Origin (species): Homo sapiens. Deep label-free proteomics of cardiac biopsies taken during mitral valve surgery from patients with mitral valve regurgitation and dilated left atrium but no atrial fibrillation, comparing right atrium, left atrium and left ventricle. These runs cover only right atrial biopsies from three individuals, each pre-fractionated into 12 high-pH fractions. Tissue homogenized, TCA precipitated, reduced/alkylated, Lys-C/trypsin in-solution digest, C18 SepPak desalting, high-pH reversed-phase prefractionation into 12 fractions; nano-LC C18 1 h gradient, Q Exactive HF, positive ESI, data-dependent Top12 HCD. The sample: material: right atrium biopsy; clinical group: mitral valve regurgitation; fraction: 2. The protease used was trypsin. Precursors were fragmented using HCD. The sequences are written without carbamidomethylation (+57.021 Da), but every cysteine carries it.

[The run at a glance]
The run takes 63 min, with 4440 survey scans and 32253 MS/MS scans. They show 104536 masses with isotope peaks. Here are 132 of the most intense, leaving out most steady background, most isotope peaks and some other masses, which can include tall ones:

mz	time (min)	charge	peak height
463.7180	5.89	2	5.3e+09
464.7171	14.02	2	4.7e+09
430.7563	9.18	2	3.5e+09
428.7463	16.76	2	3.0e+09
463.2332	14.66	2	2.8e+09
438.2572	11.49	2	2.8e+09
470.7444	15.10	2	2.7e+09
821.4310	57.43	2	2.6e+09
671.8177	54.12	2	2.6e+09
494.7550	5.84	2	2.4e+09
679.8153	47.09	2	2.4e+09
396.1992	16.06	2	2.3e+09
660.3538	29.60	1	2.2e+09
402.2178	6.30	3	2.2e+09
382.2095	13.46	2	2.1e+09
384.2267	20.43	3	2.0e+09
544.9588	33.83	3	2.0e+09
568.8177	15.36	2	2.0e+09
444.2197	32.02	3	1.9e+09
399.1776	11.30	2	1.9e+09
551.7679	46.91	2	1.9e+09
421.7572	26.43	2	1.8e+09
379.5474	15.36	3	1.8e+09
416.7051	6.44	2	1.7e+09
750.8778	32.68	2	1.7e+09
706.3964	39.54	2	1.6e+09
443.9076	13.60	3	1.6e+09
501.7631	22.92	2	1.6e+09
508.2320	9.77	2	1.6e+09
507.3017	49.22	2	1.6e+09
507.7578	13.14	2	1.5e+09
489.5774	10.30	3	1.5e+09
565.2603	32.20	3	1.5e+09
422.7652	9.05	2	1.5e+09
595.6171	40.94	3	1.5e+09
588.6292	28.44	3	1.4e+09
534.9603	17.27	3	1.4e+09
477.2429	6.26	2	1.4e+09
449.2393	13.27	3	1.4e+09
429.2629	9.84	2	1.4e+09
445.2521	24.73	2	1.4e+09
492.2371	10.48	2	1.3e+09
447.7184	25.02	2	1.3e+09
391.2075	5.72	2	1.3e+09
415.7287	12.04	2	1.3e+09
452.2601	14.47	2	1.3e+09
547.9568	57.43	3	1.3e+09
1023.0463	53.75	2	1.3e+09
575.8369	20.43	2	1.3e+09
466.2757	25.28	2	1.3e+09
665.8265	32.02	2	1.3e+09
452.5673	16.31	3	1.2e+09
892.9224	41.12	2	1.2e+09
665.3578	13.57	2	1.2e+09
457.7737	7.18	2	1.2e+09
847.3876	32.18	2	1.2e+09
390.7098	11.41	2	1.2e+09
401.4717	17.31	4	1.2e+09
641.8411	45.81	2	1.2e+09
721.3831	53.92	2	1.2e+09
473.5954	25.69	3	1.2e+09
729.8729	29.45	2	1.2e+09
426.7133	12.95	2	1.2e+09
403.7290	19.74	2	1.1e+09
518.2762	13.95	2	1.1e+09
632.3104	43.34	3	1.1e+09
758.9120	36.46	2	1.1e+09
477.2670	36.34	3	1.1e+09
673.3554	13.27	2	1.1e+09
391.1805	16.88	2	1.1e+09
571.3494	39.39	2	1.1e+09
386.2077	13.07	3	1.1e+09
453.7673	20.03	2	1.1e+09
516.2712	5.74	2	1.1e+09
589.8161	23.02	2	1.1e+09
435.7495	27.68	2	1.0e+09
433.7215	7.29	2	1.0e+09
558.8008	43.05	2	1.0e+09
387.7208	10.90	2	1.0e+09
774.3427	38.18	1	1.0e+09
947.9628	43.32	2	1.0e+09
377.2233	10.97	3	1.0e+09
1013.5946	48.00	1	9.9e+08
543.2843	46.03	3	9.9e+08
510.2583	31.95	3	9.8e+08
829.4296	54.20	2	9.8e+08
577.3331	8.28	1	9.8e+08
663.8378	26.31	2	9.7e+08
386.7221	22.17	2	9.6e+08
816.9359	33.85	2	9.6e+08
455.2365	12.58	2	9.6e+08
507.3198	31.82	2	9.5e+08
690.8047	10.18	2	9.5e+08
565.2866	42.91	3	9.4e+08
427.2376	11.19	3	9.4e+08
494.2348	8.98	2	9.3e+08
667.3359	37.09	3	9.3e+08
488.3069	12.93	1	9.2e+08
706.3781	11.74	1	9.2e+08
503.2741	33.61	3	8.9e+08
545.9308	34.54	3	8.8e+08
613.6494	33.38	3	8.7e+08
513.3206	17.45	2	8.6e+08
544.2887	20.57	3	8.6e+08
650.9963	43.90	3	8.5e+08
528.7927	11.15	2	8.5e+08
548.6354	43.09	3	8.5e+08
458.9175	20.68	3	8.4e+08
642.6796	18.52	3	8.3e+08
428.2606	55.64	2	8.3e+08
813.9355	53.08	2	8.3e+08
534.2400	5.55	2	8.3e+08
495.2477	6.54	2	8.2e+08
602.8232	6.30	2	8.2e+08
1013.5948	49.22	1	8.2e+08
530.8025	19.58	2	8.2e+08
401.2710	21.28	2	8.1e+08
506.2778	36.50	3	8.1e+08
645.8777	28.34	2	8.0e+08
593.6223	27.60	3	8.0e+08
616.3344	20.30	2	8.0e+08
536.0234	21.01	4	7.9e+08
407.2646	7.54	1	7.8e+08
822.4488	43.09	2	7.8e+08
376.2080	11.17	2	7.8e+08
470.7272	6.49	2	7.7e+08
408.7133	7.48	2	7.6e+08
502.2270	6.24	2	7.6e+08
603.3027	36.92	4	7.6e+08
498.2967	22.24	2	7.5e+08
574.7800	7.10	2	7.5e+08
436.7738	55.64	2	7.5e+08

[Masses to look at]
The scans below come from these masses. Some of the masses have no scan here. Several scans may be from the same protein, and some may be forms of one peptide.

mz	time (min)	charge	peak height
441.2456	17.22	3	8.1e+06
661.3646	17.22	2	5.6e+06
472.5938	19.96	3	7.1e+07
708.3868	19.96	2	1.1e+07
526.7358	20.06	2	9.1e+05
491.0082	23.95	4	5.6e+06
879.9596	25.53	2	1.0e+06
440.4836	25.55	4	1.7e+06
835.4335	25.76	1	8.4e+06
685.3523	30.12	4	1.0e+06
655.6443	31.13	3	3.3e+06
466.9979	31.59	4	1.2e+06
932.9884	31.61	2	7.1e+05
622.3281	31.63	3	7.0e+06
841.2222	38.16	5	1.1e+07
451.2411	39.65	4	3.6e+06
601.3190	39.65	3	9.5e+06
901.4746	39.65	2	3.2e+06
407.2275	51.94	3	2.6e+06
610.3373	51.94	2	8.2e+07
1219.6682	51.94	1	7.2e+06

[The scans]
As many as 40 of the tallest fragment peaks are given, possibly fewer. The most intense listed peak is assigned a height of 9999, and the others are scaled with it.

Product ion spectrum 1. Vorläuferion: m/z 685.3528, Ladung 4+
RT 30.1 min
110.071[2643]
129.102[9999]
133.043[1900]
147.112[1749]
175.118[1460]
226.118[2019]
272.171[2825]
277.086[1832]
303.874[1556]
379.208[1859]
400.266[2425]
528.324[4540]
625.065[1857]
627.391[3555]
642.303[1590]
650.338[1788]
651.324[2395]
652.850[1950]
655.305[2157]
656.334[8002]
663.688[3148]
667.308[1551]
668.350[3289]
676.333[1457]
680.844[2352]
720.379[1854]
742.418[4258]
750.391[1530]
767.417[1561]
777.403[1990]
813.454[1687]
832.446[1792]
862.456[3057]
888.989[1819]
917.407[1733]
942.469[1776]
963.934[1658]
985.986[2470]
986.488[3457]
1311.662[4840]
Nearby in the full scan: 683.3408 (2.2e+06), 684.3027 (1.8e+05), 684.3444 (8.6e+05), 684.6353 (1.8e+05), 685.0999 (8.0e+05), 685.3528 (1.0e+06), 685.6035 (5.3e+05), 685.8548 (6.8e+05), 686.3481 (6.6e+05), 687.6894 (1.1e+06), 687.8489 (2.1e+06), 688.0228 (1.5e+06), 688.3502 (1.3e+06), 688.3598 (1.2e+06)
Candidate: QIHFAAVSCGLNKPGTENADVQKPR at M+1 [99%]
Source protein: Inactive phospholipase C-like protein 2 (PLCL2, Q9UPR0)
Peak annotations:
* 175.118 = y1
* 272.171 = y2
* 400.266 = y3
* 528.324 = y4
* 627.391 = y5
* 742.418 = y6
* 813.454 = y7
* 1311.662 = y12
* 656.334 = y12 2+
* 720.379 = y13 2+
* 777.403 = y14 2+
* 862.456 = y16 2+
* 942.469 = y17 2+
* 985.986 = y18 2+
* 379.208 = b3
* 668.350 = b6
* 767.417 = b7
* 650.338 = b6-H2O
* 651.324 = b6-NH3
* 750.391 = b7-NH3
* 680.844 = prec-NH3 4+
* 110.071 = H immonium
* 133.043 = C(cam) immonium
* 986.488 = y18 2+ isotope

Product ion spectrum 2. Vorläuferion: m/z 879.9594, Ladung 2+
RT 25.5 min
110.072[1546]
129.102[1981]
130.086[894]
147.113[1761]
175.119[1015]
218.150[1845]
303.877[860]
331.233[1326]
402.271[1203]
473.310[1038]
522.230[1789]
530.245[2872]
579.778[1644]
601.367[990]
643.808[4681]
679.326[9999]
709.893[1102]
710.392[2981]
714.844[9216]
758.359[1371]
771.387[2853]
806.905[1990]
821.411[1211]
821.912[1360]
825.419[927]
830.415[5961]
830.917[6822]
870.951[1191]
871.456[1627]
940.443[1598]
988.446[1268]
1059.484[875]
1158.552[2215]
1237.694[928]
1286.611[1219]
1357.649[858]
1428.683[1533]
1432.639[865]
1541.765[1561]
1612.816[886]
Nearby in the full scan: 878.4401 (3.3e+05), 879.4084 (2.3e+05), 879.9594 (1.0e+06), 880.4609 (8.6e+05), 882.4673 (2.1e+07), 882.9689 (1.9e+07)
Candidate: YRSDVHTEAVQAALAK [99%]
Source protein: Disco-interacting protein 2 homolog C (DIP2C, Q9Y2E4)
Peak annotations:
* 147.113 = y1
* 218.150 = y2
* 331.233 = y3
* 402.271 = y4
* 473.310 = y5
* 601.367 = y6
* 1237.694 = y12
* 522.230 = b4
* 758.359 = b6
* 988.446 = b8
* 1059.484 = b9
* 530.245 = b9 2+
* 1158.552 = b10
* 579.778 = b10 2+
* 1286.611 = b11
* 643.808 = b11 2+
* 1357.649 = b12
* 679.326 = b12 2+
* 1428.683 = b13
* 714.844 = b13 2+
* 1541.765 = b14
* 771.387 = b14 2+
* 1612.816 = b15
* 806.905 = b15 2+
* 129.102 = y1-H2O
* 130.086 = y1-NH3
* 870.951 = prec-H2O 2+
* 110.072 = H immonium
* 871.456 = prec-H2O 2+ isotope

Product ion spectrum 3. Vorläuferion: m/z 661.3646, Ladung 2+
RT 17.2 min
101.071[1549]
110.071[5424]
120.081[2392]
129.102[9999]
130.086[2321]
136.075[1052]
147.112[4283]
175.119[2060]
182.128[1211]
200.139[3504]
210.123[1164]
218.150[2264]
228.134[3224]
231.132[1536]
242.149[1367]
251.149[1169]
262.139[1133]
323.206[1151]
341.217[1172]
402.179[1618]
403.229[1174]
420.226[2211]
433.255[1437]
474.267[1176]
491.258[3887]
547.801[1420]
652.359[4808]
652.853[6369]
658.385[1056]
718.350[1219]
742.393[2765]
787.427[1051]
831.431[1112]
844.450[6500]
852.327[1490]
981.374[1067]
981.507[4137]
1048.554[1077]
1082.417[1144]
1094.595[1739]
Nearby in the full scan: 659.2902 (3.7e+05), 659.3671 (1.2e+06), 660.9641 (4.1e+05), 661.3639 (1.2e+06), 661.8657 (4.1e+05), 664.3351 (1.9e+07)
Candidate: QVLHGEALAGQAK [99%]
Source protein: Adenylyltransferase and sulfurtransferase MOCS3 (MOCS3, O95396)
Peak annotations:
* 147.112 = y1
* 218.150 = y2
* 403.229 = y4
* 474.267 = y5
* 658.385 = y7
* 787.427 = y8
* 844.450 = y9
* 981.507 = y10
* 491.258 = y10 2+
* 1094.595 = y11
* 547.801 = y11 2+
* 228.134 = b2
* 341.217 = b3
* 129.102 = y1-H2O
* 130.086 = y1-NH3
* 210.123 = b2-H2O
* 323.206 = b3-H2O
* 718.350 = b7-NH3
* 831.431 = b8-NH3
* 101.071 = a1
* 200.139 = a2
* 652.359 = prec-H2O 2+
* 652.853 = prec-NH3 2+
* 242.149 = internal LAG
* 251.149 = internal LH
* 110.071 = H immonium

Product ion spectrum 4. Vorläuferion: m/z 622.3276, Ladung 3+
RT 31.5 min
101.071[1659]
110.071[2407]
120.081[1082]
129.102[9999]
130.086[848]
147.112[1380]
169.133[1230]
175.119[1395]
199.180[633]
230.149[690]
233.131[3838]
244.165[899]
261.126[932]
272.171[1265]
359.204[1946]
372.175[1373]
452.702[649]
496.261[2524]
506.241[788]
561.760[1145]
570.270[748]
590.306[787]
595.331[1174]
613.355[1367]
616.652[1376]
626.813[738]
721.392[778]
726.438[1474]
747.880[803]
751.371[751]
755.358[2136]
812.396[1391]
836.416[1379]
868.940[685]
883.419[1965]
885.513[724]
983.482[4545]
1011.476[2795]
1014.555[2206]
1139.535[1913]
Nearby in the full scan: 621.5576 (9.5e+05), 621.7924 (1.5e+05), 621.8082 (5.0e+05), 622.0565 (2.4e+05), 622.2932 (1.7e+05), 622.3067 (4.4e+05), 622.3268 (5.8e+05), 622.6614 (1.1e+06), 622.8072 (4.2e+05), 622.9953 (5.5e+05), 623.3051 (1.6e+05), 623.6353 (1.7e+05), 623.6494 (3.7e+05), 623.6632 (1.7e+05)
Candidate: KLEELIQGAQCVHSPR [99%]
Source protein: Superkiller complex protein 2 (SKIC2, Q15477)
Peak annotations:
* 175.119 = y1
* 272.171 = y2
* 359.204 = y3
* 496.261 = y4
* 595.331 = y5
* 755.358 = y6
* 883.419 = y7
* 1011.476 = y9
* 506.241 = y9 2+
* 1139.535 = y10
* 570.270 = y10 2+
* 626.813 = y11 2+
* 747.880 = y13 2+
* 812.396 = y14 2+
* 868.940 = y15 2+
* 613.355 = b5
* 726.438 = b6
* 561.760 = y10-NH3 2+
* 616.652 = prec-NH3 3+
* 372.175 = internal LEE
* 101.071 = Q immonium
* 110.071 = H immonium

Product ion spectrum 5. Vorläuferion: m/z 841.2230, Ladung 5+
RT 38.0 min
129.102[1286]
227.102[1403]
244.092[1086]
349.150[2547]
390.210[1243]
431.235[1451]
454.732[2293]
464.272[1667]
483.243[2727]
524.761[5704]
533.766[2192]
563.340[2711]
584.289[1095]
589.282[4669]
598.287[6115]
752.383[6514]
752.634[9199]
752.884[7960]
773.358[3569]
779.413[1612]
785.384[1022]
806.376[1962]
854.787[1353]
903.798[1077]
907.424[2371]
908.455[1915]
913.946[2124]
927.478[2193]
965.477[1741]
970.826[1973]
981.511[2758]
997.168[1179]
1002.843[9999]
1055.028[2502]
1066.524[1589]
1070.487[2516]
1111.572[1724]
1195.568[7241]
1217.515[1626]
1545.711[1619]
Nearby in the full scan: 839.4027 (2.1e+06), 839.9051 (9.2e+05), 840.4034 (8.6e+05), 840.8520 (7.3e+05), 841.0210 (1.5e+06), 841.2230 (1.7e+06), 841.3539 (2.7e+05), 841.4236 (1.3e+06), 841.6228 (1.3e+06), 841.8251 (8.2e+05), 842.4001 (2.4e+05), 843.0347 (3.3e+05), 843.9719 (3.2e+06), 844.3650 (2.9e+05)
Candidate: ARVHVSEEGTEPEAM(ox)LQVLGPKPALPAGTEDTAKEDAANR at M+1 [85%]
Source protein: Gelsolin (GSN, P06396)
Peak annotations:
* 431.235 = y4
* 1545.711 = y15
* 773.358 = y15 2+
* 913.946 = y18 2+
* 1055.028 = y21 2+
* 1111.572 = y22 2+
* 854.787 = y25 3+
* 903.798 = y26 3+
* 927.478 = y27 3+
* 1002.843 = y29 3+
* 464.272 = b4
* 563.340 = b5
* 779.413 = b7
* 390.210 = b7 2+
* 908.455 = b8
* 454.732 = b8 2+
* 965.477 = b9
* 483.243 = b9 2+
* 1066.524 = b10
* 533.766 = b10 2+
* 1195.568 = b11
* 598.287 = b11 2+
* 785.384 = y7-H2O
* 524.761 = b10-H2O 2+
* 589.282 = b11-H2O 2+
* 227.102 = internal EP

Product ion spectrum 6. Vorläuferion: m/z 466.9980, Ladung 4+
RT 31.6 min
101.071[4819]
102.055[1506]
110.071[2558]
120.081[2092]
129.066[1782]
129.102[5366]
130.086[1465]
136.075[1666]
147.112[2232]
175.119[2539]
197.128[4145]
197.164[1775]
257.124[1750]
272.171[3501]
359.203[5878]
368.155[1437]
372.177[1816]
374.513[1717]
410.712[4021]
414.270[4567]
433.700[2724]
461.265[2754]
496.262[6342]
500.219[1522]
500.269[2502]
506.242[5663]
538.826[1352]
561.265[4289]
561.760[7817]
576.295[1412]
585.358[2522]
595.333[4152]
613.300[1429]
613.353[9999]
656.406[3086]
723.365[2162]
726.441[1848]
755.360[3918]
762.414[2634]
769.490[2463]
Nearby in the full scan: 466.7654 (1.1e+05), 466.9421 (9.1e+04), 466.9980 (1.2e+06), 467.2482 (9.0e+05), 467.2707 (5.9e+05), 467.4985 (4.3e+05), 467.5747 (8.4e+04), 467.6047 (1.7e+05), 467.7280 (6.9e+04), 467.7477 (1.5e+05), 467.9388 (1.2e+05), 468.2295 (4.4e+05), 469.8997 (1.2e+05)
Same neutral mass as scan 4, in a different charge state and at about the same time. Shared peaks include scan 4's b6, y1, y2, y3, y4, y5, y6 and y9 2+.
Candidate: KLEELIQGAQCVHSPR [99%]
Source protein: Superkiller complex protein 2 (SKIC2, Q15477)
Peak annotations:
* 175.119 = y1
* 272.171 = y2
* 359.203 = y3
* 496.262 = y4
* 595.333 = y5
* 755.360 = y6
* 506.242 = y9 2+
* 500.269 = b4
* 613.353 = b5
* 726.441 = b6
* 433.700 = y7-NH3 2+
* 561.265 = y10-H2O 2+
* 561.760 = y10-NH3 2+
* 585.358 = a5
* 129.066 = internal GA
* 257.124 = internal QGA
* 372.177 = internal LEE
* 101.071 = Q immonium
* 102.055 = E immonium
* 110.071 = H immonium

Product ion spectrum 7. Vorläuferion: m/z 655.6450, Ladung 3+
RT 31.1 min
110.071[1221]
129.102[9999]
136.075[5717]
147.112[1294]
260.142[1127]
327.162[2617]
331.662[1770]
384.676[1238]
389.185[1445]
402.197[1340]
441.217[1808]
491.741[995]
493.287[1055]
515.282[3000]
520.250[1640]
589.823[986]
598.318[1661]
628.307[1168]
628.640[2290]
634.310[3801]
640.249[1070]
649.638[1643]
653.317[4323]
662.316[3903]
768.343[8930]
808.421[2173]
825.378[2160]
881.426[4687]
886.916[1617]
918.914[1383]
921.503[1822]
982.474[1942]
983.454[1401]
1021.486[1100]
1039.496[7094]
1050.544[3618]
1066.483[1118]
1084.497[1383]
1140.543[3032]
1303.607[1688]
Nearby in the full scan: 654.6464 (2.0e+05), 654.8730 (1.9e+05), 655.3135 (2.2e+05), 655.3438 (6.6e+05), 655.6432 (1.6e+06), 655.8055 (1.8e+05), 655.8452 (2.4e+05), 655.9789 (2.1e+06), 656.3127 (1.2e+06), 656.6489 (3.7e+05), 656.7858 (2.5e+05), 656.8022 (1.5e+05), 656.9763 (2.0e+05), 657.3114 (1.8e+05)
Candidate: KGTDIM(ox)YTGTLDCW(kyn)RK [90%]
Source protein: ADP/ATP translocase 2 (SLC25A5, P05141)
Peak annotations:
* 147.112 = y1
* 493.287 = y3
* 653.317 = y4
* 327.162 = y4 2+
* 768.343 = y5
* 384.676 = y5 2+
* 881.426 = y6
* 441.217 = y6 2+
* 982.474 = y7
* 491.741 = y7 2+
* 1039.496 = y8
* 520.250 = y8 2+
* 1140.543 = y9
* 1303.607 = y10
* 918.914 = y15 2+
* 402.197 = b4
* 515.282 = b5
* 662.316 = b6
* 331.662 = b6 2+
* 825.378 = b7
* 983.454 = b9
* 1084.497 = b10
* 129.102 = y1-H2O
* 1021.486 = y8-H2O
* 886.916 = y15-CH4SO 2+
* 598.318 = b6-CH4SO
* 1066.483 = b10-H2O
* 634.310 = prec-CH4SO 3+
* 649.638 = prec-H2O 3+
* 136.075 = Y immonium

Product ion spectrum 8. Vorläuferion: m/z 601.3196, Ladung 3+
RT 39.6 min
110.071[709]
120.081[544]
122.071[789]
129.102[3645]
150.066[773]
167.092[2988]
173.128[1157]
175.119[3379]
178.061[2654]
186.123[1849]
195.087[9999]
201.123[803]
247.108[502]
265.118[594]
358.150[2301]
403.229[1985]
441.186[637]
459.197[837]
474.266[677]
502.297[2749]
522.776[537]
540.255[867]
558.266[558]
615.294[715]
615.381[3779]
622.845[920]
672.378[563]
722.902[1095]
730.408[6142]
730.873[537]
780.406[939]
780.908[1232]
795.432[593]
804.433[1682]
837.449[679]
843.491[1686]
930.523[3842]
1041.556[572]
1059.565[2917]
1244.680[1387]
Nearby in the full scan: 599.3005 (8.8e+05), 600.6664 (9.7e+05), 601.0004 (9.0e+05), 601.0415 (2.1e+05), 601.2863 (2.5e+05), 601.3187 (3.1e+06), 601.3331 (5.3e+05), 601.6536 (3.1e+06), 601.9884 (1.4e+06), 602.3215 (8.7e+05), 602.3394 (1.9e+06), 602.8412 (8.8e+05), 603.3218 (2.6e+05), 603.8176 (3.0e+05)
Candidate: GHYTVGKESIDLVLDR [99%]
Source protein: Tubulin alpha-8 chain (TUBA8, Q9NY65)
Peak annotations:
* 175.119 = y1
* 403.229 = y3
* 502.297 = y4
* 615.381 = y5
* 730.408 = y6
* 843.491 = y7
* 930.523 = y8
* 1059.565 = y9
* 1244.680 = y11
* 622.845 = y11 2+
* 672.378 = y12 2+
* 722.902 = y13 2+
* 804.433 = y14 2+
* 195.087 = b2
* 358.150 = b3
* 459.197 = b4
* 558.266 = b5
* 1041.556 = y9-H2O
* 795.432 = y14-H2O 2+
* 441.186 = b4-H2O
* 540.255 = b5-H2O
* 167.092 = a2
* 173.128 = internal TV-CO
* 186.123 = internal GK
* 201.123 = internal TV
* 247.108 = internal YT-H2O
* 265.118 = internal YT
* 110.071 = H immonium

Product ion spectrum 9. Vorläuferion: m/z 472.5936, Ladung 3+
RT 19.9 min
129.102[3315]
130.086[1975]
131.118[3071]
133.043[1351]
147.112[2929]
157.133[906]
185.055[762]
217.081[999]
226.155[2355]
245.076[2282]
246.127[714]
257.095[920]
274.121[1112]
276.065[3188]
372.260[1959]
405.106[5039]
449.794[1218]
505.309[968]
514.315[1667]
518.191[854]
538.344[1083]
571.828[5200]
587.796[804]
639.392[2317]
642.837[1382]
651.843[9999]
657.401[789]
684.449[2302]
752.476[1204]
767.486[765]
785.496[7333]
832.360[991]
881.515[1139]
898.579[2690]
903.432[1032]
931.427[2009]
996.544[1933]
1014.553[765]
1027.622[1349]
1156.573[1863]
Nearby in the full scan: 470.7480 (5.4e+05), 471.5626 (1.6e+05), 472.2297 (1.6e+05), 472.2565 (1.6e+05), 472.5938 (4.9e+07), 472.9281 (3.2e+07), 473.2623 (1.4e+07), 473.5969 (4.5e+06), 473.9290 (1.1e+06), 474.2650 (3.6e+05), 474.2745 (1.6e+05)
Candidate: ICDEITGRVPKK [99%]
Source protein: Glycerol-3-phosphate dehydrogenase 1-like protein (GPD1L, Q8N335)
Peak annotations:
* 147.112 = y1
* 372.260 = y3
* 684.449 = y6
* 785.496 = y7
* 898.579 = y8
* 449.794 = y8 2+
* 1027.622 = y9
* 514.315 = y9 2+
* 571.828 = y10 2+
* 651.843 = y11 2+
* 274.121 = b2
* 518.191 = b4
* 129.102 = y1-H2O
* 130.086 = y1-NH3
* 767.486 = y7-H2O
* 505.309 = y9-H2O 2+
* 642.837 = y11-H2O 2+
* 246.127 = a2
* 217.081 = internal DE-CO
* 226.155 = internal PK
* 245.076 = internal DE
* 276.065 = internal CD
* 405.106 = internal CDE
* 133.043 = C(cam) immonium

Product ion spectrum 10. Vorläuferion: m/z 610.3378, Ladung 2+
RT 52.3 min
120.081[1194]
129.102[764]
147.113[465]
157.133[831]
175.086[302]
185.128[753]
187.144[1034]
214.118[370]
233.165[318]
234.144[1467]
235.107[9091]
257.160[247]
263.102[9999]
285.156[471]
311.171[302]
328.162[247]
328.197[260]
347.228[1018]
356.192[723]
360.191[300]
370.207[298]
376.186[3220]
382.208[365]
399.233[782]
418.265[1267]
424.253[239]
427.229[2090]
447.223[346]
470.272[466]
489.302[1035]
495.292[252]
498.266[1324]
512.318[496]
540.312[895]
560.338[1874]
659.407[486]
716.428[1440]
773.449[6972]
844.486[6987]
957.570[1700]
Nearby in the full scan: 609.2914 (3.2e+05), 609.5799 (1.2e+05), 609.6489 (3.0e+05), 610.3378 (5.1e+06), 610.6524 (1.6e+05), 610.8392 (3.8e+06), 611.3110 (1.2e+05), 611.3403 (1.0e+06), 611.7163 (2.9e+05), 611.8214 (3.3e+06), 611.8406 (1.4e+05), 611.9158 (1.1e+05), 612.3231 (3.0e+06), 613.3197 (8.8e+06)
Candidate: DFLAGGVAAAISK [99%]
Source protein: ADP/ATP translocase 2 (SLC25A5, P05141)
Peak annotations:
* 147.113 = y1
* 234.144 = y2
* 347.228 = y3
* 418.265 = y4
* 489.302 = y5
* 560.338 = y6
* 659.407 = y7
* 716.428 = y8
* 773.449 = y9
* 844.486 = y10
* 957.570 = y11
* 263.102 = b2
* 376.186 = b3
* 447.223 = b4
* 129.102 = y1-H2O
* 235.107 = a2
* 157.133 = internal LA-CO
* 185.128 = internal LA
* 214.118 = internal GGV
* 285.156 = internal AGGV
* 120.081 = F immonium

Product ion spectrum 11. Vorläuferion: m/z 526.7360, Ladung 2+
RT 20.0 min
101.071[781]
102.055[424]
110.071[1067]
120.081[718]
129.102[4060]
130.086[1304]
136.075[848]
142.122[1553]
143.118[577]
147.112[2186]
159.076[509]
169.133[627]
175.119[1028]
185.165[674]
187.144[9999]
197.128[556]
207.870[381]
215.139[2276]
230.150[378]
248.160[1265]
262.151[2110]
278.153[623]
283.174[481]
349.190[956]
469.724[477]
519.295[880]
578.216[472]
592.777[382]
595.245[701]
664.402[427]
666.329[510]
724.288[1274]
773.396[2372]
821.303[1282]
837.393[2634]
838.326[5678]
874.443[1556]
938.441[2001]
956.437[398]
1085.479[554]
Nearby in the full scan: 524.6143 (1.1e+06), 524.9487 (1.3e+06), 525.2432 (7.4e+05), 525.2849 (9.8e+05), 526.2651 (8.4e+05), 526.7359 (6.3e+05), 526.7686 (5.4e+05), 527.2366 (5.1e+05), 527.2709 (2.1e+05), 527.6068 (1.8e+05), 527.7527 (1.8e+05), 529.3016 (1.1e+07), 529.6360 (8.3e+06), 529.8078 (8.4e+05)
Candidate: TLNEW(diox)DSR [90%]
Source protein: Eukaryotic translation initiation factor 3 subunit D (EIF3D, O15371)
Peak annotations:
* 175.119 = y1
* 262.151 = y2
* 595.245 = y4
* 724.288 = y5
* 838.326 = y6
* 215.139 = b2
* 578.216 = y4-NH3
* 821.303 = y6-NH3
* 197.128 = b2-H2O
* 187.144 = a2
* 102.055 = E immonium

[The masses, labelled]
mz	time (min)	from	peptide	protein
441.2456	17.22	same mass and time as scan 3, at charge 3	QVLHGEALAGQAK	MOCS3
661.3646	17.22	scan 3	QVLHGEALAGQAK	MOCS3
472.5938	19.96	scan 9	ICDEITGRVPKK	GPD1L
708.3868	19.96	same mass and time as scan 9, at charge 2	ICDEITGRVPKK	GPD1L
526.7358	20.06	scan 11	TLNEW(diox)DSR	EIF3D
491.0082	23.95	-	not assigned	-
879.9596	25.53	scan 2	YRSDVHTEAVQAALAK	DIP2C
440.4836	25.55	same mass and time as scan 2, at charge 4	YRSDVHTEAVQAALAK	DIP2C
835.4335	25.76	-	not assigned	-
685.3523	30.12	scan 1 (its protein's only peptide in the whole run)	QIHFAAVSCGLNKPGTENADVQKPR at M+1	PLCL2 (rests on one peptide)
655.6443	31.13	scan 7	KGTDIM(ox)YTGTLDCW(kyn)RK	SLC25A5
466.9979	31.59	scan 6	KLEELIQGAQCVHSPR	SKIC2
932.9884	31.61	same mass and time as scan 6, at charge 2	KLEELIQGAQCVHSPR	SKIC2
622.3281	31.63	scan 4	KLEELIQGAQCVHSPR	SKIC2
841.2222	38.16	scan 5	ARVHVSEEGTEPEAM(ox)LQVLGPKPALPAGTEDTAKEDAANR at M+1	GSN
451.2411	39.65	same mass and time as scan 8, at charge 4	GHYTVGKESIDLVLDR	TUBA8
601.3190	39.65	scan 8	GHYTVGKESIDLVLDR	TUBA8
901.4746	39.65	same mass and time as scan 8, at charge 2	GHYTVGKESIDLVLDR	TUBA8
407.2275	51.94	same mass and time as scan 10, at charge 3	DFLAGGVAAAISK	SLC25A5
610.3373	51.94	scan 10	DFLAGGVAAAISK	SLC25A5
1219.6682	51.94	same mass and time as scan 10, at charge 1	DFLAGGVAAAISK	SLC25A5

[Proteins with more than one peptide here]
- Scans 7 and 10: 2 peptides of ADP/ATP translocase 2 (SLC25A5, P05141). These scans cover residues 11-23 and 245-260 of its 298 residues.